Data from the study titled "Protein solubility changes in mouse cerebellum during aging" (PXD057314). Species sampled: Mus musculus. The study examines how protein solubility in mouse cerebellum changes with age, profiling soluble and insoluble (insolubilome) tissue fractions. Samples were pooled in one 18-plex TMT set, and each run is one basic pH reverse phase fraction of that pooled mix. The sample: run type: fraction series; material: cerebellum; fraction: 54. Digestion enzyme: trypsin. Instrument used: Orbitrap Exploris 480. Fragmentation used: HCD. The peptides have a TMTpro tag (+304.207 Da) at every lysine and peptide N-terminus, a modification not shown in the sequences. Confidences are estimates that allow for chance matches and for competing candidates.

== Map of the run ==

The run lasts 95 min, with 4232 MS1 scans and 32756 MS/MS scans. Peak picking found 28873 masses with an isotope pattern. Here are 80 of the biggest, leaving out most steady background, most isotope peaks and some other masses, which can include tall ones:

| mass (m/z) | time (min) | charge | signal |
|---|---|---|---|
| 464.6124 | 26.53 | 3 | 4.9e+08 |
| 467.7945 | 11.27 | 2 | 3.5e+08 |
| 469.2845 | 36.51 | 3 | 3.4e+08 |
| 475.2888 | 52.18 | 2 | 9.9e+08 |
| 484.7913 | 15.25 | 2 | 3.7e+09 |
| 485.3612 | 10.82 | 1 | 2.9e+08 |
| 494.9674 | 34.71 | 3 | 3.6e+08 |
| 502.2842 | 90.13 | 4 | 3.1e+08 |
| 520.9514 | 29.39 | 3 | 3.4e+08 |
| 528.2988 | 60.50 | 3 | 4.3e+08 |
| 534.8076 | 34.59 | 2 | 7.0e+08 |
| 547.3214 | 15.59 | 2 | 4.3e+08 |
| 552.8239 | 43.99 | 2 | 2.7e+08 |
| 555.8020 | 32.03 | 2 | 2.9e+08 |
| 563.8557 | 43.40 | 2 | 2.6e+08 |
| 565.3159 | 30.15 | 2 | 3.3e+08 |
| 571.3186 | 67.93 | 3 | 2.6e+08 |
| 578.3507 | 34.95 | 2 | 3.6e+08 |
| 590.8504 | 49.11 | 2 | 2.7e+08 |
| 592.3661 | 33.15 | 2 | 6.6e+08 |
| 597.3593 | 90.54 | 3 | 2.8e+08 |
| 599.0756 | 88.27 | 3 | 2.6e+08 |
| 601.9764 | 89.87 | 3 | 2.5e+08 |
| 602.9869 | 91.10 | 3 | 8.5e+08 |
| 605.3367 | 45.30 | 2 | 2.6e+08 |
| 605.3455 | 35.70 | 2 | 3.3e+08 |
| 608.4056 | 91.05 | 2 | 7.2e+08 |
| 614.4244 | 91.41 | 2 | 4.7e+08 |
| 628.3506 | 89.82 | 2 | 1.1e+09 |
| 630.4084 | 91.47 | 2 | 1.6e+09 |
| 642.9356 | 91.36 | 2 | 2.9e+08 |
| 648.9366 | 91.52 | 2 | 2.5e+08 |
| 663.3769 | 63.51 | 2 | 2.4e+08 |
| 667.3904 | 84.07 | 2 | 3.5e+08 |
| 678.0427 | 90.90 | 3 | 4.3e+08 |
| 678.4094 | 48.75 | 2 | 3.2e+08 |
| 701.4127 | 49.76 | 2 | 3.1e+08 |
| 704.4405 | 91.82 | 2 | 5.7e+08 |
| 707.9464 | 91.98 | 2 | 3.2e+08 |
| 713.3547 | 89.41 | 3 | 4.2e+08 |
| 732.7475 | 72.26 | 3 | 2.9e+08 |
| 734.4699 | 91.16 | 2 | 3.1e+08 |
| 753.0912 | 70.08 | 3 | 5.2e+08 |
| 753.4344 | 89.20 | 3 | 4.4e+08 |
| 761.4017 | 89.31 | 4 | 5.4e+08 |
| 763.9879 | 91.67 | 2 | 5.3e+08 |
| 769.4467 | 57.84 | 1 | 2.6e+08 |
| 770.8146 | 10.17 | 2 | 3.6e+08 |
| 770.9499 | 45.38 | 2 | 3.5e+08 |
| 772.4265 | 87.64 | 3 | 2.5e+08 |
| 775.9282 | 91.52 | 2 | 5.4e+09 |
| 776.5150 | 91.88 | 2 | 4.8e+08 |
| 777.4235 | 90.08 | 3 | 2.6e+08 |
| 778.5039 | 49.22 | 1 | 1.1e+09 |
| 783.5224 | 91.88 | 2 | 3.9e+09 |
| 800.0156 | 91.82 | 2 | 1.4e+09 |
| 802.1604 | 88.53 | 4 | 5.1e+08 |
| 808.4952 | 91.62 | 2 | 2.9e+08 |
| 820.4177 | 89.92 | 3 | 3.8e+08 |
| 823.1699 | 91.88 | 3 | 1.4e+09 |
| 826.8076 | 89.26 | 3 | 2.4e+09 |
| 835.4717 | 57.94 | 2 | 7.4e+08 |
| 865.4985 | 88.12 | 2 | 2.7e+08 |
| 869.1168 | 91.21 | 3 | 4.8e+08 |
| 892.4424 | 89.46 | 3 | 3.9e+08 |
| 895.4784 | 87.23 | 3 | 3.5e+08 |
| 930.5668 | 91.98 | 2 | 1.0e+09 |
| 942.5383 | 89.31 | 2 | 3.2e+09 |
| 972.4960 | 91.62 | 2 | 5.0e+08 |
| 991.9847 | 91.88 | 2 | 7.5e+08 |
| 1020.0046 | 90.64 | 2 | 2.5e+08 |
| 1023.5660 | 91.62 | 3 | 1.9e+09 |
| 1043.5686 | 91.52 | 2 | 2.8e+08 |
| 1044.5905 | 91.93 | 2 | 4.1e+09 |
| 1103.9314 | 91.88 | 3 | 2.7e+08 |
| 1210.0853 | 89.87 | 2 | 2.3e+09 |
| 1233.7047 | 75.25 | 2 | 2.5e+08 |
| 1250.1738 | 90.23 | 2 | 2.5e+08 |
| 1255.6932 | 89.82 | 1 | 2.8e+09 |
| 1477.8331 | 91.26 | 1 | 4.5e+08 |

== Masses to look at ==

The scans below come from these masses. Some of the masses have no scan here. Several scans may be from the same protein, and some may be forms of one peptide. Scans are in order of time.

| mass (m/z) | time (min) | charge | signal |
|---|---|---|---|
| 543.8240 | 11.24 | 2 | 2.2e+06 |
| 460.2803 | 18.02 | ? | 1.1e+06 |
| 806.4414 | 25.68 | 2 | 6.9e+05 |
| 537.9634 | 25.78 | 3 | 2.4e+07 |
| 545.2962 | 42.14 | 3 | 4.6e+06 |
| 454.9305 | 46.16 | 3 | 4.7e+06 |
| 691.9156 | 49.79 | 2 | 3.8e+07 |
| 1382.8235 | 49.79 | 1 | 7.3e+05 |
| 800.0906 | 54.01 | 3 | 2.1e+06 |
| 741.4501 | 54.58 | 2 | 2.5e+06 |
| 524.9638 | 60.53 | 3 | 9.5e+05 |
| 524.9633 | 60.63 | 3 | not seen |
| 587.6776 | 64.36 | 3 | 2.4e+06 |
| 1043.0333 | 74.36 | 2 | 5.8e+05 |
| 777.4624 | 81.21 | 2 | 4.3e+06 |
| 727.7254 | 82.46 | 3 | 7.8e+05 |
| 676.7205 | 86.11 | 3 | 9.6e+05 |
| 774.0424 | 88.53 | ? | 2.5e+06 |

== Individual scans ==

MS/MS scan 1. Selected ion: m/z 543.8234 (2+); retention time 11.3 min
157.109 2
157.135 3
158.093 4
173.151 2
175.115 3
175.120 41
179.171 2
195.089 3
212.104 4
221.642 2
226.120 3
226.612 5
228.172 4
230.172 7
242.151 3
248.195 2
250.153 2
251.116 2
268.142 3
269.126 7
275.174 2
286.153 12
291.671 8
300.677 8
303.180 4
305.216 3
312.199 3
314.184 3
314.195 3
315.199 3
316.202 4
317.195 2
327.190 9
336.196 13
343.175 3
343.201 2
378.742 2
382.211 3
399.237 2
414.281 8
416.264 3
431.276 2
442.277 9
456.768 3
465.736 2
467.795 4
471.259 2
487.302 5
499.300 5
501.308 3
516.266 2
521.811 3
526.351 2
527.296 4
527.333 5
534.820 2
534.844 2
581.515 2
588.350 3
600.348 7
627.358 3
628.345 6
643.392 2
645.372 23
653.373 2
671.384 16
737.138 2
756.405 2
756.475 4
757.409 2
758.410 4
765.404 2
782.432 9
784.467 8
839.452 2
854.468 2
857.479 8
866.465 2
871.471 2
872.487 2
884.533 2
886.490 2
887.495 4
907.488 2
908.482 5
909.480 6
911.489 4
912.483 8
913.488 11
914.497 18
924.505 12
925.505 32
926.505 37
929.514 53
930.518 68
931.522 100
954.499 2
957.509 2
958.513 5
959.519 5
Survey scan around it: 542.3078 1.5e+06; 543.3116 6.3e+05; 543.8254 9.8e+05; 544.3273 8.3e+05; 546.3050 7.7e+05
First choice: HGTALQR (very high)
Fragment ions: 175.120 y1, 303.180 y2, 416.264 y3, 487.302 y4, 588.350 y5, 645.372 y6, 442.277 b1, 499.300 b2, 600.348 b3, 671.384 b4, 336.196 b4^2, 784.467 b5, 456.768 b6^2, 157.109 y1-18, 158.093 y1-17, 286.153 y2-17, 399.237 y3-17, 627.358 y6-18, 628.345 y6-17, 314.184 y6-18^2, 653.373 b4-18, 327.190 b4-18^2, 414.281 a1, 643.392 a4, 756.475 a5, 534.820 p-18^2, 343.201 int(GTAL), 305.216 whole tag

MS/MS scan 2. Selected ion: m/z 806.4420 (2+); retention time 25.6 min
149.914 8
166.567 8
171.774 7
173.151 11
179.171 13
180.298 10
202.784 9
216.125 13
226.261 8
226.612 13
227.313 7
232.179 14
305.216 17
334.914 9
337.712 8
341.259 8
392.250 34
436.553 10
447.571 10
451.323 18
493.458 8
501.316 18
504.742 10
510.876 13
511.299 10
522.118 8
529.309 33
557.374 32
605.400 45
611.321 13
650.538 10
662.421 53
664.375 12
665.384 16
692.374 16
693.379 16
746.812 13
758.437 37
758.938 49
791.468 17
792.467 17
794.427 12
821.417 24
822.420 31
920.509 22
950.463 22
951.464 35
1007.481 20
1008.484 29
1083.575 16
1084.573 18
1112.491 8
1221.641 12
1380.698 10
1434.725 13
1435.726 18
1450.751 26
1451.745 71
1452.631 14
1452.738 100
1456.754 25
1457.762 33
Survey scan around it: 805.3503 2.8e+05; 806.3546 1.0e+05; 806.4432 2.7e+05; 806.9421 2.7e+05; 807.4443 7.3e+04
First choice: SHYEEGPGK (very high)
Fragment ions: 451.323 y1, 605.400 y3, 662.421 y4, 791.468 y5, 920.509 y6, 1083.575 y7, 392.250 b1, 529.309 b2, 692.374 b3, 821.417 b4, 950.463 b5, 1007.481 b6, 511.299 b2-18, 501.316 a2, 664.375 a3, 305.216 whole tag, 792.467 y5+i, 1084.573 y7+i

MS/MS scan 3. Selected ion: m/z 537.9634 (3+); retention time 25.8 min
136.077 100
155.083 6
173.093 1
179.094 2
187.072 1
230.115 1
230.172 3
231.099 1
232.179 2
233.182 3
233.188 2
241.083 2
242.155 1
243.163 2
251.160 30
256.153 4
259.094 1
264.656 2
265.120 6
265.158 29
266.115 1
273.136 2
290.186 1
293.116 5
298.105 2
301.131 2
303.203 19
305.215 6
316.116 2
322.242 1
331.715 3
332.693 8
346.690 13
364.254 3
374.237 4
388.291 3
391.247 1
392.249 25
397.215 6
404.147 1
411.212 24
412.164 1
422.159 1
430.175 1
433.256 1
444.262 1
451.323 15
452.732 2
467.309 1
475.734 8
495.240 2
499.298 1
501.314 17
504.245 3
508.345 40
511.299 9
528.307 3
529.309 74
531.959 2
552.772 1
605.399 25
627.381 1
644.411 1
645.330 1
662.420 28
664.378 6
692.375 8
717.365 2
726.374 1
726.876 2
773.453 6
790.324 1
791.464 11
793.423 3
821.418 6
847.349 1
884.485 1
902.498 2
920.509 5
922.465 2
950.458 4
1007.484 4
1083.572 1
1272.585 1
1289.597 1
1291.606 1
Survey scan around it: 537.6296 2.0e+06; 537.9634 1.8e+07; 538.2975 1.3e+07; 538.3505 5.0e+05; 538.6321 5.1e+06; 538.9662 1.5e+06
Same neutral mass as scan 2, at another charge and at about the same time. The peaks in common include that scan's b5, b6, y1, y3, y4, y5, y6 and y7.
First choice: SHYEEGPGK (very high)
Fragment ions: 451.323 y1, 508.345 y2, 605.399 y3, 303.203 y3^2, 662.420 y4, 331.715 y4^2, 791.464 y5, 920.509 y6, 1083.572 y7, 392.249 b1, 529.309 b2, 265.158 b2^2, 692.375 b3, 346.690 b3^2, 821.418 b4, 411.212 b4^2, 950.458 b5, 475.734 b5^2, 1007.484 b6, 504.245 b6^2, 552.772 b7^2, 644.411 y4-18, 773.453 y5-18, 902.498 y6-18, 511.299 b2-18, 256.153 b2-18^2, 495.240 b6-18^2, 364.254 a1, 501.314 a2, 664.378 a3, 793.423 a4, 922.465 a5, 531.959 p-18^3, 155.083 int(GP), 187.072 int(EG), 231.099 int(EE-28), 241.083 int(EE-18), 259.094 int(EE), 265.120 int(YE-28), 273.136 int(HY-28), 293.116 int(YE), 298.105 int(EEG-18), 301.131 int(HY), 316.116 int(EEG), 404.147 int(YEE-18), 412.164 int(HYE-18), 422.159 int(YEE), 430.175 int(HYE), 136.077 imm Y, 305.215 whole tag

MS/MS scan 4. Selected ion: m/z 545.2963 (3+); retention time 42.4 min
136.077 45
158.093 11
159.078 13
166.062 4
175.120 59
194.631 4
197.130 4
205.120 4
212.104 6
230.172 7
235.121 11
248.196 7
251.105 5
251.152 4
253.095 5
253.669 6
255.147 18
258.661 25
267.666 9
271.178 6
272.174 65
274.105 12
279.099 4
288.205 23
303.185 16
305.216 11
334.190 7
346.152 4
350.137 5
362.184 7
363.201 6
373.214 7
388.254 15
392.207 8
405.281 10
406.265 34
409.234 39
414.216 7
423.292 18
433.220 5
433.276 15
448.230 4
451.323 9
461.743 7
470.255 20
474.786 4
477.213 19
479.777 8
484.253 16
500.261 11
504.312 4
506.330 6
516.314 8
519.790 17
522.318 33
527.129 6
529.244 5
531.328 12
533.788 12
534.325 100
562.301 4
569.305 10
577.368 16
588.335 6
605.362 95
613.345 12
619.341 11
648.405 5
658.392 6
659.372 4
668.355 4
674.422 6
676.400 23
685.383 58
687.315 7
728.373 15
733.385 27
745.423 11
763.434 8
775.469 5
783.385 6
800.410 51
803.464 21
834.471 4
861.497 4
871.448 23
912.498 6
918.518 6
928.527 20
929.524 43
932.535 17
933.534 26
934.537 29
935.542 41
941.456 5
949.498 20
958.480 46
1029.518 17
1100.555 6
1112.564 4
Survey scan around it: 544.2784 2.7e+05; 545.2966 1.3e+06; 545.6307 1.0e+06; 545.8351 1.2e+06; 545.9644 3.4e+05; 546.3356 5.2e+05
First choice: TQAASADYLHPR (very high)
Fragment ions: 175.120 y1, 272.174 y2, 409.234 y3, 205.120 y3^2, 522.318 y4, 685.383 y5, 800.410 y6, 871.448 y7, 958.480 y8, 1029.518 y9, 1100.555 y10, 406.265 b1, 534.325 b2, 605.362 b3, 676.400 b4, 763.434 b5, 834.471 b6, 949.498 b7, 1112.564 b8, 158.093 y1-17, 255.147 y2-17, 392.207 y3-17, 668.355 y5-17, 783.385 y6-17, 941.456 y8-17, 516.314 b2-18, 588.335 b3-17, 658.392 b4-18, 659.372 b4-17, 745.423 b5-18, 506.330 a2, 577.368 a3, 648.405 a4, 159.078 int(AS), 235.121 int(HP), 251.105 int(DY-28), 251.152 int(LH), 274.105 int(SAD), 279.099 int(DY), 350.137 int(ADY), 414.216 int(YLH), 529.244 int(DYLH), 136.077 imm Y, 305.216 whole tag

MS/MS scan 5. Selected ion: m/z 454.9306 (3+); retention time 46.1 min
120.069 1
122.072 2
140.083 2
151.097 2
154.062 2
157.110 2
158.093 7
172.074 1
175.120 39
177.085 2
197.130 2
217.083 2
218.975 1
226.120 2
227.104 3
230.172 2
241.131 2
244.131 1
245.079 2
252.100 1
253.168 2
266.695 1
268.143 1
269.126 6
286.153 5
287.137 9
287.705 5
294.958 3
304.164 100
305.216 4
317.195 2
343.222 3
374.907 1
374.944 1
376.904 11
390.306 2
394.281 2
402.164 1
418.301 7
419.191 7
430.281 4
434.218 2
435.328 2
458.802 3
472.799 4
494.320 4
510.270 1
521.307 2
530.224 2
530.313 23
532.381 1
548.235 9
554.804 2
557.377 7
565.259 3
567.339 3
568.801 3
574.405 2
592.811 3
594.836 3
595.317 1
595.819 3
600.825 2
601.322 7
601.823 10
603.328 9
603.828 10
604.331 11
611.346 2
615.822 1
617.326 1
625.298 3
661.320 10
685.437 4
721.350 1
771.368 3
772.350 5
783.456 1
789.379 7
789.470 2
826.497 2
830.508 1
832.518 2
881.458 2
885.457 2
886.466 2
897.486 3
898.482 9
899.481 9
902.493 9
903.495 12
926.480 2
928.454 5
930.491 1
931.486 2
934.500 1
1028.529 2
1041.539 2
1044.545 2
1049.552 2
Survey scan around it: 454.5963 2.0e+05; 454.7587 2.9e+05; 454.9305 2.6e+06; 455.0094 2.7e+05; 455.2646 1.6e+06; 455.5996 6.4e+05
First choice: LRQLEDER (very high)
Fragment ions: 175.120 y1, 304.164 y2, 419.191 y3, 548.235 y4, 661.320 y5, 789.379 y6, 418.301 b1, 574.405 b2, 287.705 b2^2, 472.799 b5^2, 530.313 b6^2, 594.836 b7^2, 157.110 y1-18, 158.093 y1-17, 286.153 y2-18, 287.137 y2-17, 402.164 y3-17, 530.224 y4-18, 771.368 y6-18, 772.350 y6-17, 928.454 y7-17, 557.377 b2-17, 685.437 b3-17, 343.222 b3-17^2, 521.307 b6-18^2, 390.306 a1, 217.083 int(ED-28), 245.079 int(ED), 305.216 whole tag

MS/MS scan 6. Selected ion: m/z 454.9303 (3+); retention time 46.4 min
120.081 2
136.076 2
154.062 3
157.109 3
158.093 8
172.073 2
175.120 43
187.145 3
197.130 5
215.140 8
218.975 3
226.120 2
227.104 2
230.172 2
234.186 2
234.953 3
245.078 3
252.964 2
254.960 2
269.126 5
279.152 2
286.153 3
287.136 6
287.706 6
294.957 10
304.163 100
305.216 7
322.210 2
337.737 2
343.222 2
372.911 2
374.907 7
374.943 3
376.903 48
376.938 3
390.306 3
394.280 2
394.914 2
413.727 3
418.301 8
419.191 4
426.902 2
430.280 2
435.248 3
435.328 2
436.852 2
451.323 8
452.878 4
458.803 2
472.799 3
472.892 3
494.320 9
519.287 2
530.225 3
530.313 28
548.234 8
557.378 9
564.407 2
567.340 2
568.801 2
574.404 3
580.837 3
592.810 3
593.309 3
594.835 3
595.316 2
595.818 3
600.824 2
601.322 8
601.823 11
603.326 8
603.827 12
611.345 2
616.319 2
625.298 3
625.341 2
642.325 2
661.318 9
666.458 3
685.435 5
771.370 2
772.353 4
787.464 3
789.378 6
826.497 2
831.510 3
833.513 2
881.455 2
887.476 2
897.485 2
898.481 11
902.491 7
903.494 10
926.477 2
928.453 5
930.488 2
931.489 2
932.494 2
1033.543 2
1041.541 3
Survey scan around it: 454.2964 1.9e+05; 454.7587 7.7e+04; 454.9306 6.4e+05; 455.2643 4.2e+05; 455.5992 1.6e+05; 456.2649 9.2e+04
Same precursor as scan 5 and at about the same time. The peaks in common include that scan's b6^2, b7^2, y1, y2, y3, y4, y5 and y6.
First choice: LRQLEDER (very high)
Fragment ions: 175.120 y1, 304.163 y2, 419.191 y3, 548.234 y4, 661.318 y5, 789.378 y6, 418.301 b1, 574.404 b2, 287.706 b2^2, 472.799 b5^2, 530.313 b6^2, 594.835 b7^2, 157.109 y1-18, 158.093 y1-17, 286.153 y2-18, 287.136 y2-17, 530.225 y4-18, 771.370 y6-18, 772.353 y6-17, 928.453 y7-17, 557.378 b2-17, 685.435 b3-17, 343.222 b3-17^2, 390.306 a1, 245.078 int(ED), 305.216 whole tag

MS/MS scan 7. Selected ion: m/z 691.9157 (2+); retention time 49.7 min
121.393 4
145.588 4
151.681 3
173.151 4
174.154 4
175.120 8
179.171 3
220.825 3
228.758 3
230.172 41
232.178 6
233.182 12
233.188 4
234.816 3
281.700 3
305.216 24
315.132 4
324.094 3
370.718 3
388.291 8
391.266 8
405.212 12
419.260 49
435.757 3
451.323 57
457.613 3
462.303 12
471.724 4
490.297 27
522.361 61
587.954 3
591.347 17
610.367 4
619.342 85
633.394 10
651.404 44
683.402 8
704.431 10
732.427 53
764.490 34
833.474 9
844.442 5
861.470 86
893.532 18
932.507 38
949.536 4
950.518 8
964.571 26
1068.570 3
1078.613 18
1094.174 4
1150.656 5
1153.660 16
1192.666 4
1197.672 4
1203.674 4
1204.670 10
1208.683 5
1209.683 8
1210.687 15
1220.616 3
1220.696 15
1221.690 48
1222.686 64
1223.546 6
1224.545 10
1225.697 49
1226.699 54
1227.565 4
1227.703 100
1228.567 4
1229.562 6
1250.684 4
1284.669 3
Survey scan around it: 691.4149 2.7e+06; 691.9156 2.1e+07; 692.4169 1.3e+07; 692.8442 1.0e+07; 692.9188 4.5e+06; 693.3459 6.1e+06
First choice: NAELEAK (very high)
Fragment ions: 451.323 y1, 522.361 y2, 651.404 y3, 764.490 y4, 893.532 y5, 964.571 y6, 419.260 b1, 490.297 b2, 619.342 b3, 732.427 b4, 861.470 b5, 932.507 b6, 633.394 y3-18, 844.442 b5-17, 391.266 a1, 462.303 a2, 591.347 a3, 704.431 a4, 833.474 a5, 683.402 p-17^2, 305.216 whole tag

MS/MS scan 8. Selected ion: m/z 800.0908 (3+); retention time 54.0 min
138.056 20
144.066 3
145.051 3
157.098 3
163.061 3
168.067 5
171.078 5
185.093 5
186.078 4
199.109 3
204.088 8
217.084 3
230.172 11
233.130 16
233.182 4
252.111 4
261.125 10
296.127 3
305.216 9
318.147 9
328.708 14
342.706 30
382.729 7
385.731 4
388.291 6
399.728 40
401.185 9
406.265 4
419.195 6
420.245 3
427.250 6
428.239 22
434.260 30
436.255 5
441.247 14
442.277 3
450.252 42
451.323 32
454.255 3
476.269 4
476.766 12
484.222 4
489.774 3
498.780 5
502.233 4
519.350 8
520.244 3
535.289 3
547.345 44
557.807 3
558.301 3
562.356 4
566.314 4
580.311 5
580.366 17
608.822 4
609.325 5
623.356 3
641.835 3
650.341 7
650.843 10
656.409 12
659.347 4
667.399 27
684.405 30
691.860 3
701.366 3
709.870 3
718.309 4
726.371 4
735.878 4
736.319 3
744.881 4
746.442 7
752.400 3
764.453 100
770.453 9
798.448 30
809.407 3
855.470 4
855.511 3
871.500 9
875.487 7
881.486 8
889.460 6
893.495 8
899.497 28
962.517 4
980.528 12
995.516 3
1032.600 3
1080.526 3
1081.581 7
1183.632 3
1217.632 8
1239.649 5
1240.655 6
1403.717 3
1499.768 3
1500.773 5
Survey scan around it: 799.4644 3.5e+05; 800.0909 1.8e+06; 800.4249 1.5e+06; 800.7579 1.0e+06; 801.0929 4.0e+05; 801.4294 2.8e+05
First choice: ELHNTPYGTTSEPSEK (very high)
Fragment ions: 451.323 y1, 580.366 y2, 667.399 y3, 764.453 y4, 382.729 y4^2, 893.495 y5, 980.528 y6, 1081.581 y7, 1239.649 y9, 1499.768 y11, 434.260 b1, 547.345 b2, 684.405 b3, 342.706 b3^2, 798.448 b4, 399.728 b4^2, 899.497 b5, 450.252 b5^2, 498.780 b6^2, 580.311 b7^2, 608.822 b8^2, 659.347 b9^2, 709.870 b10^2, 562.356 y2-18, 746.442 y4-18, 875.487 y5-18, 962.517 y6-18, 881.486 b5-18, 441.247 b5-18^2, 489.774 b6-18^2, 650.341 b9-18^2, 406.265 a1, 519.350 a2, 656.409 a3, 770.453 a4, 871.500 a5, 157.098 int(PS-28), 185.093 int(PS), 199.109 int(TP), 217.084 int(SE), 233.130 int(PY-28), 252.111 int(HN), 261.125 int(PY), 318.147 int(PYG), 419.195 int(TPYG), 520.244 int(PYGTT), 305.216 whole tag, 609.325 b8^2+i, 650.843 b9-18^2+i, 1240.655 y9+i

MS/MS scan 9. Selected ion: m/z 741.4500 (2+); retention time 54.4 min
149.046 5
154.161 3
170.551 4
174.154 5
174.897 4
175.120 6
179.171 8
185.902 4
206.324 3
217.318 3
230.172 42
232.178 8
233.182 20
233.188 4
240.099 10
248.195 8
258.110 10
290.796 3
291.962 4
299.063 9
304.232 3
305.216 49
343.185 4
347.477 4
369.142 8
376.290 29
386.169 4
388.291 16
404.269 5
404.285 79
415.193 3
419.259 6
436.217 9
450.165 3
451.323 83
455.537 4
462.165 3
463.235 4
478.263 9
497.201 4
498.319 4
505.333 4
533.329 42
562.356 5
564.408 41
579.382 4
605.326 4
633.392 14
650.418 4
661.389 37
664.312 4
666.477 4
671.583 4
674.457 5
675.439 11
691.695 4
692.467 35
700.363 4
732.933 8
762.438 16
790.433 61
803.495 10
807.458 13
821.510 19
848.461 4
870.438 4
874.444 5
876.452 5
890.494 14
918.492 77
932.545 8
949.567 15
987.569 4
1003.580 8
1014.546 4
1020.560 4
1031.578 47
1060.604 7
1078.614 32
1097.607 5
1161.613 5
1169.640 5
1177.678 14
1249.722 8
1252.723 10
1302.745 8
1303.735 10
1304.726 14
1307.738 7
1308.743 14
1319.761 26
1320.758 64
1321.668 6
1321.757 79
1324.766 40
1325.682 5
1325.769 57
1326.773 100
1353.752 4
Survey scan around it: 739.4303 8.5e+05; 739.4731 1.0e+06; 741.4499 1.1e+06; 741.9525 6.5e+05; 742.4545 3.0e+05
First choice: VEQEQIK (very high)
Fragment ions: 451.323 y1, 564.408 y2, 692.467 y3, 821.510 y4, 949.567 y5, 1078.614 y6, 404.285 b1, 533.329 b2, 661.389 b3, 790.433 b4, 918.492 b5, 1031.578 b6, 674.457 y3-18, 675.439 y3-17, 803.495 y4-18, 932.545 y5-17, 1060.604 y6-18, 1014.546 b6-17, 376.290 a1, 505.333 a2, 633.392 a3, 762.438 a4, 890.494 a5, 1003.580 a6, 732.933 p-17^2, 240.099 int(EQ-18), 258.110 int(EQ), 386.169 int(QEQ), 305.216 whole tag

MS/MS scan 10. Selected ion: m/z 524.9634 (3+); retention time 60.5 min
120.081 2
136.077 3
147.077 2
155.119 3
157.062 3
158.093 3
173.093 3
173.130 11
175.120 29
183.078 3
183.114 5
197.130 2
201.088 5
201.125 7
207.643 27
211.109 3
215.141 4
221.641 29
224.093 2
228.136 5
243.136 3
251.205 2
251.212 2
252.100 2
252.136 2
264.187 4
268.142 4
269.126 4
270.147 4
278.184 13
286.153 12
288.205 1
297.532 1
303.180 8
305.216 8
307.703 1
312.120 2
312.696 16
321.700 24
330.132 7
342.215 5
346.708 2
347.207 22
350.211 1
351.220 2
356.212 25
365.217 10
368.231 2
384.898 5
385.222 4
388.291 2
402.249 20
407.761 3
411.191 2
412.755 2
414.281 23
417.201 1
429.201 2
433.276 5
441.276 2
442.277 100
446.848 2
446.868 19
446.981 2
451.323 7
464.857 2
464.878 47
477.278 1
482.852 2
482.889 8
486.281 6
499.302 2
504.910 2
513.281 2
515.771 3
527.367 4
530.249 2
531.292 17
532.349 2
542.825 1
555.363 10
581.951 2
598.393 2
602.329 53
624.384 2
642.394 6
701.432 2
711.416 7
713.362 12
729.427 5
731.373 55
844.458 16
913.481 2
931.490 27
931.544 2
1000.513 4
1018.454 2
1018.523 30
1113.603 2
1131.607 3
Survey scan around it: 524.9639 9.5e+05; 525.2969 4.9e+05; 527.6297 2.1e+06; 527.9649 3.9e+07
First choice: HLSSLEAEVQR (very high)
Fragment ions: 175.120 y1, 303.180 y2, 402.249 y3, 531.292 y4, 602.329 y5, 731.373 y6, 844.458 y7, 931.490 y8, 1018.523 y9, 1131.607 y10, 442.277 b1, 221.641 b1^2, 555.363 b2, 278.184 b2^2, 642.394 b3, 321.700 b3^2, 729.427 b4, 365.217 b4^2, 486.281 b6^2, 158.093 y1-17, 286.153 y2-17, 385.222 y3-17, 513.281 y4-18, 713.362 y6-18, 913.481 y8-18, 1000.513 y9-18, 1113.603 y10-18, 624.384 b3-18, 312.696 b3-18^2, 711.416 b4-18, 356.212 b4-18^2, 412.755 b5-18^2, 477.278 b6-18^2, 414.281 a1, 527.367 a2, 701.432 a4, 173.093 int(EA-28), 173.130 int(LS-28), 183.078 int(EA-18), 183.114 int(LS-18), 201.088 int(EA), 201.125 int(LS), 215.141 int(LE-28), 228.136 int(VQ), 243.136 int(LE), 312.120 int(EAE-18), 330.132 int(EAE), 417.201 int(SSLE), 429.201 int(EAEV), 305.216 whole tag

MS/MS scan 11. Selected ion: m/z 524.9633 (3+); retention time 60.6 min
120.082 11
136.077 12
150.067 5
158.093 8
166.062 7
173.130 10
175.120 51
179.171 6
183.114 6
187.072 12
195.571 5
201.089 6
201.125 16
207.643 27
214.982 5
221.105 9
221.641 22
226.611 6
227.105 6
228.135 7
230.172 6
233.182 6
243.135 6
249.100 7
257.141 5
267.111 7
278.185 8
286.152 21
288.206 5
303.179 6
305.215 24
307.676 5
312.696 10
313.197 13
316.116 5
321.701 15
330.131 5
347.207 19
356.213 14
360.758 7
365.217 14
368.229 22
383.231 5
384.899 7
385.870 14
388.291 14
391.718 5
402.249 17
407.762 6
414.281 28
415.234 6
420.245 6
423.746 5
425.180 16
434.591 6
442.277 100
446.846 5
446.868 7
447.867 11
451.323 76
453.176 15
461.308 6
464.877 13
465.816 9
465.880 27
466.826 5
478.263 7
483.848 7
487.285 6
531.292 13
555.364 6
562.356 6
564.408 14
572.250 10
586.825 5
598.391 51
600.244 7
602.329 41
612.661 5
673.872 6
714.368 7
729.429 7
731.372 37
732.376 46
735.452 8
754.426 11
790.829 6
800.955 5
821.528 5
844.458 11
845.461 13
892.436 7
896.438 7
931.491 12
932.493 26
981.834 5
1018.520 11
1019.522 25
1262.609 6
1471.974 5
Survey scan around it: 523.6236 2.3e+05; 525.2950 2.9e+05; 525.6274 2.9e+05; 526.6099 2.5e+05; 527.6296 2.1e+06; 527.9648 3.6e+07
Same precursor as scan 10 and at about the same time. Shared peaks include scan 10's y2, y3, y4, y5, y6, y7, y8 and y9.
First choice: HLSSLEAEVQR (very high)
Fragment ions: 175.120 y1, 303.179 y2, 402.249 y3, 531.292 y4, 602.329 y5, 731.372 y6, 844.458 y7, 931.491 y8, 1018.520 y9, 442.277 b1, 221.641 b1^2, 555.364 b2, 278.185 b2^2, 321.701 b3^2, 729.429 b4, 365.217 b4^2, 158.093 y1-17, 286.152 y2-17, 257.141 y4-18^2, 312.696 b3-18^2, 356.213 b4-18^2, 414.281 a1, 330.131 int(EAE), 305.215 whole tag

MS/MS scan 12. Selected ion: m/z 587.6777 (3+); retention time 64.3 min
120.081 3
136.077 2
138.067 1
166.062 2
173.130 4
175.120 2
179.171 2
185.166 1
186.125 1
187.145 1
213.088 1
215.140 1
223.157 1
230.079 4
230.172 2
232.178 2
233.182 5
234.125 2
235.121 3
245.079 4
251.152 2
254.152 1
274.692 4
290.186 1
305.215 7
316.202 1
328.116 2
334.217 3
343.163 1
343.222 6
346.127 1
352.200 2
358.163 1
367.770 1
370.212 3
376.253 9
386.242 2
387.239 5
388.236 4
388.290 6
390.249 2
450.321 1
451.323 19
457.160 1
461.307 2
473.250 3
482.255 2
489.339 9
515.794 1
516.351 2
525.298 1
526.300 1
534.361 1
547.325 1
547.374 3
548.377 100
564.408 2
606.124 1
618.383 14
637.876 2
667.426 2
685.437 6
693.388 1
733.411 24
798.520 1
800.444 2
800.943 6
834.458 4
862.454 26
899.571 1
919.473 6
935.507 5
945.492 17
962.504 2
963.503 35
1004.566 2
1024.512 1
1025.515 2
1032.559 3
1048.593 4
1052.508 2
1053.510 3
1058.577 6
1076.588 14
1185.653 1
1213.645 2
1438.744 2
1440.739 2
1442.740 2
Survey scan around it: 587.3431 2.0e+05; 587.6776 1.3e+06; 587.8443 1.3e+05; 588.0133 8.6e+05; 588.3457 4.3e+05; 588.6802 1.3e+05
First choice: ALEDETLHPK (very high)
Fragment ions: 451.323 y1, 548.377 y2, 274.692 y2^2, 685.437 y3, 343.222 y3^2, 798.520 y4, 899.571 y5, 693.388 y9^2, 376.253 b1, 489.339 b2, 618.383 b3, 733.411 b4, 862.454 b5, 963.503 b6, 1076.588 b7, 1213.645 b8, 667.426 y3-18, 945.492 b6-18, 1058.577 b7-18, 834.458 a5, 935.507 a6, 1048.593 a7, 1185.653 a8, 187.145 int(TL-28), 215.140 int(TL), 223.157 int(LH-28), 235.121 int(HP), 245.079 int(ED), 251.152 int(LH), 328.116 int(DET-18), 346.127 int(DET), 352.200 int(TLH), 358.163 int(LED), 305.215 whole tag

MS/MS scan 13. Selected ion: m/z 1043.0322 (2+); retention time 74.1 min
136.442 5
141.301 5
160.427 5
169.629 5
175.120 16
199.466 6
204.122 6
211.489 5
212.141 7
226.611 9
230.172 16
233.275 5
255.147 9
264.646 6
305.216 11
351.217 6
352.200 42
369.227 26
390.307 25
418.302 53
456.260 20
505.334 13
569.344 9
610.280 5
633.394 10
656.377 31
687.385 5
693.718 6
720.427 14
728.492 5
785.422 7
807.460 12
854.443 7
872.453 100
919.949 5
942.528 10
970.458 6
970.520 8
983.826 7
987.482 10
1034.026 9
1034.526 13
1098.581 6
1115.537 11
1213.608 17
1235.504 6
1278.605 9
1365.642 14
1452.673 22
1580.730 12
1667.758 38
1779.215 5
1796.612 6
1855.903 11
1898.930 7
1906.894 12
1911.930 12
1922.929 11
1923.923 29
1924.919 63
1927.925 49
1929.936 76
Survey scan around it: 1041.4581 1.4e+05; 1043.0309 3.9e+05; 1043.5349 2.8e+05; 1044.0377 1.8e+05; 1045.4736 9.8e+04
First choice: LSQSSYQDSESLSPPR (very high)
Fragment ions: 175.120 y1, 369.227 y3, 456.260 y4, 569.344 y5, 656.377 y6, 785.422 y7, 872.453 y8, 987.482 y9, 1115.537 y10, 1278.605 y11, 1365.642 y12, 1452.673 y13, 1580.730 y14, 1667.758 y15, 418.302 b1, 505.334 b2, 633.394 b3, 720.427 b4, 807.460 b5, 970.520 b6, 1098.581 b7, 1213.608 b8, 255.147 y2-17, 351.217 y3-18, 352.200 y3-17, 854.443 y8-18, 970.458 y9-17, 390.307 a1, 942.528 a6, 1034.026 p-18^2, 1034.526 p-17^2, 305.216 whole tag

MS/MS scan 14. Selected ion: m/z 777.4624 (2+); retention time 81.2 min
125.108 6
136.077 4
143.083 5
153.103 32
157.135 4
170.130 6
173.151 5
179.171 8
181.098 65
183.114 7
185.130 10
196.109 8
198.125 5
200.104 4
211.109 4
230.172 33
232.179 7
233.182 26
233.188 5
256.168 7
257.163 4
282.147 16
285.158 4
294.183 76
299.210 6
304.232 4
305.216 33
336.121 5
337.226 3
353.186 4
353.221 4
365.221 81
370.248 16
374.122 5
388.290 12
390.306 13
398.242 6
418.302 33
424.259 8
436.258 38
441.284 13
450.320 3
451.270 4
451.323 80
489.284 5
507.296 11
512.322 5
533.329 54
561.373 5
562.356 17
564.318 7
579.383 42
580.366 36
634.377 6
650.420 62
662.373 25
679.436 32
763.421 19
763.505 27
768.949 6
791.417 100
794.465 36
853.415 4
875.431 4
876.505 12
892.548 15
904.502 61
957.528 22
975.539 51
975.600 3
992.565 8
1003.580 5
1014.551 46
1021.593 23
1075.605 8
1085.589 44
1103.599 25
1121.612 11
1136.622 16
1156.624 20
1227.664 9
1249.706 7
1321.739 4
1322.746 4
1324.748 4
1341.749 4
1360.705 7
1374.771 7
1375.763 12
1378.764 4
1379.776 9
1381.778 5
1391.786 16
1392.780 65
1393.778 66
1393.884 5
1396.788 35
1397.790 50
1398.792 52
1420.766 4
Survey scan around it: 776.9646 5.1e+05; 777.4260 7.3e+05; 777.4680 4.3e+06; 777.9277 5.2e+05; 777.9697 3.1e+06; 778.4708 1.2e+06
First choice: LDEEIAQK (very high)
Fragment ions: 451.323 y1, 579.383 y2, 650.420 y3, 763.505 y4, 892.548 y5, 1021.593 y6, 1136.622 y7, 418.302 b1, 533.329 b2, 662.373 b3, 791.417 b4, 904.502 b5, 975.539 b6, 1103.599 b7, 561.373 y2-18, 562.356 y2-17, 1003.580 y6-18, 957.528 b6-18, 1085.589 b7-18, 390.306 a1, 634.377 a3, 763.421 a4, 876.505 a5, 1075.605 a7, 768.949 p-17^2, 374.122 int(DEE), 305.216 whole tag

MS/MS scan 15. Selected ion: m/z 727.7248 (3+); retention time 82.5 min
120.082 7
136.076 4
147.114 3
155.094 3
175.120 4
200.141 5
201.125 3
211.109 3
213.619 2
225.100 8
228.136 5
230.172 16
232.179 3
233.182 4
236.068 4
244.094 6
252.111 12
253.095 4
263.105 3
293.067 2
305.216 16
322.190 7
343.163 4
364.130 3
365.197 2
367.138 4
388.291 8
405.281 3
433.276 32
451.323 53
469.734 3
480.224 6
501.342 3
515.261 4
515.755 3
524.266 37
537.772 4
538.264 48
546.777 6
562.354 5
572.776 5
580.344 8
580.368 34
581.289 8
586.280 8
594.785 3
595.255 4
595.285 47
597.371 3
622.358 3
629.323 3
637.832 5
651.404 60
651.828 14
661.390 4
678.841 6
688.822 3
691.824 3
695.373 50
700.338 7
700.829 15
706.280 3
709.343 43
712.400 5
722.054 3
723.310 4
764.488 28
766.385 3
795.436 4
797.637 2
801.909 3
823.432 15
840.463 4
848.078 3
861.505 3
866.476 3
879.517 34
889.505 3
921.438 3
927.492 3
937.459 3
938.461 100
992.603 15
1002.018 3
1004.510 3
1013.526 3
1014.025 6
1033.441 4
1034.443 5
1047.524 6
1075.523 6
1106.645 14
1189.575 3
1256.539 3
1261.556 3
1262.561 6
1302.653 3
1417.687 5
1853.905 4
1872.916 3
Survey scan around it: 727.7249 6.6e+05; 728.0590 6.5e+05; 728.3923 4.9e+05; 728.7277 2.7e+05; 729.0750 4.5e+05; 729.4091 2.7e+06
First choice: QFDQDHNLDLAEK (very high)
Fragment ions: 451.323 y1, 580.368 y2, 651.404 y3, 764.488 y4, 879.517 y5, 992.603 y6, 1106.645 y7, 622.358 y8^2, 433.276 b1, 580.344 b2, 695.373 b3, 823.432 b4, 938.461 b5, 1075.523 b6, 538.264 b6^2, 1189.575 b7, 595.285 b7^2, 1302.653 b8, 651.828 b8^2, 1417.687 b9, 709.343 b9^2, 562.354 y2-18, 861.505 y5-18, 921.438 b5-17, 586.280 b7-18^2, 700.338 b9-18^2, 700.829 b9-17^2, 405.281 a1, 795.436 a4, 1047.524 a6, 722.054 p-17^3, 200.141 int(NL-28), 225.100 int(DH-28), 228.136 int(NL), 244.094 int(DQ), 252.111 int(HN), 253.095 int(DH), 263.105 int(FD), 343.163 int(NLD), 365.197 int(HNL), 367.138 int(DHN), 480.224 int(DHNL), 120.082 imm F, 305.216 whole tag

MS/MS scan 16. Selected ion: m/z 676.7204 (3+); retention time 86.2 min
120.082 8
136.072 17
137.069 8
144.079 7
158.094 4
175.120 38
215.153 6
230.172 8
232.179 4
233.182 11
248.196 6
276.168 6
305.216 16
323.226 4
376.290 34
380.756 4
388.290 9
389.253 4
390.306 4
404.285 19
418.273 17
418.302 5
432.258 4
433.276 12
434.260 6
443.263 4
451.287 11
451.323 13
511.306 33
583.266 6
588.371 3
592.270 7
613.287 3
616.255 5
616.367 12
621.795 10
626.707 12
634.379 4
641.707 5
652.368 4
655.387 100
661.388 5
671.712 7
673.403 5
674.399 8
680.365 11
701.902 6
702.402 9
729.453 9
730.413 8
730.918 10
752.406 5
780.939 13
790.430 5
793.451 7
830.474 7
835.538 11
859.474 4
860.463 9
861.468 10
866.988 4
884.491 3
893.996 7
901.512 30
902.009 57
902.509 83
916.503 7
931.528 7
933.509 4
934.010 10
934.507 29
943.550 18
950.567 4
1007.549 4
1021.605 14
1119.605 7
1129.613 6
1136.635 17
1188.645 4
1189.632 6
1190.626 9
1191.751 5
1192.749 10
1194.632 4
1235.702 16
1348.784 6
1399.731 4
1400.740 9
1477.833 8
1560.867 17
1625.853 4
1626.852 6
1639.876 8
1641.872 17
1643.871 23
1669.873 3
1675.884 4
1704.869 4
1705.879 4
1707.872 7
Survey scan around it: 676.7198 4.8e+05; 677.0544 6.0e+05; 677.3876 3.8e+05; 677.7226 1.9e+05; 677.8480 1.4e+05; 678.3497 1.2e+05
First choice: VM[Oxidation]EIVDADEKVR (very high)
Fragment ions: 175.120 y1, 835.538 y4, 418.273 y4^2, 950.567 y5, 1021.605 y6, 511.306 y6^2, 1136.635 y7, 1235.702 y8, 1348.784 y9, 1477.833 y10, 404.285 b1, 680.365 b3, 793.451 b4, 1007.549 b6, 158.094 y1-17, 1119.605 y7-17, 730.413 y10-18^2, 1560.867 y11-64, 616.367 b3-64, 729.453 b4-64, 943.550 b6-64, 1129.613 b8-64, 376.290 a1, 652.368 a3, 655.387 p-64^3, 305.216 whole tag, 730.918 y10-18^2+i

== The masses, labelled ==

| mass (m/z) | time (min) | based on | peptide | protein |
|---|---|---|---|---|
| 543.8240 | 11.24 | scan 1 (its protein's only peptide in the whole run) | HGTALQR | Osbp (rests on one peptide) |
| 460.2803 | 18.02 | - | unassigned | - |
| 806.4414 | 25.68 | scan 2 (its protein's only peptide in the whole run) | SHYEEGPGK | Cox7c (rests on one peptide) |
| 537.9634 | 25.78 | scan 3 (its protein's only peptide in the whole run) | SHYEEGPGK | Cox7c (rests on one peptide) |
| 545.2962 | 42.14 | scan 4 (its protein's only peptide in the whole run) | TQAASADYLHPR | Eif4enif1 (rests on one peptide) |
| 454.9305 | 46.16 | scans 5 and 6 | LRQLEDER | Myh11 |
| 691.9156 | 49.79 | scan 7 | NAELEAK | Plekhd1 |
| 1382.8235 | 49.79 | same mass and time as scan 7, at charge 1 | NAELEAK | Plekhd1 |
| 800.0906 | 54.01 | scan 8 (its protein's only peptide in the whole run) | ELHNTPYGTTSEPSEK | Kctd5 (rests on one peptide) |
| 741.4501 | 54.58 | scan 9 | VEQEQIK | Plekhd1 |
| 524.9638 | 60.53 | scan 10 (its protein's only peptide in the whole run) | HLSSLEAEVQR | Cep164 (rests on one peptide) |
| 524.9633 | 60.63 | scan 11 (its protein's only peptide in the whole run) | HLSSLEAEVQR | Cep164 (rests on one peptide) |
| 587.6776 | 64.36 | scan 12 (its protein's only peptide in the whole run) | ALEDETLHPK | Cep78 (rests on one peptide) |
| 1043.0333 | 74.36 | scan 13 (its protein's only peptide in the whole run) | LSQSSYQDSESLSPPR | Tmpo (rests on one peptide) |
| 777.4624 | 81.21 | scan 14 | LDEEIAQK | Myh11 |
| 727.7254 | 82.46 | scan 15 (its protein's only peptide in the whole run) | QFDQDHNLDLAEK | Arhgap35 (rests on one peptide) |
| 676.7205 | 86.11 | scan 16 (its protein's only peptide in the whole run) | VM[Oxidation]EIVDADEKVR | Supt16h (rests on one peptide) |
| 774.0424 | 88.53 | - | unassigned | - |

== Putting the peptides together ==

- Scans 5, 6 and 14: 2 peptides of Myosin-11 (Myh11, O08638). These scans cover residues 1099-1106 and 1338-1345 of its 1972 residues.
- Scans 7 and 9: 2 peptides of Pleckstrin homology domain-containing family D member 1 (Plekhd1, B2RPU2). These scans cover residues 210-216 and 409-415 of its 505 residues.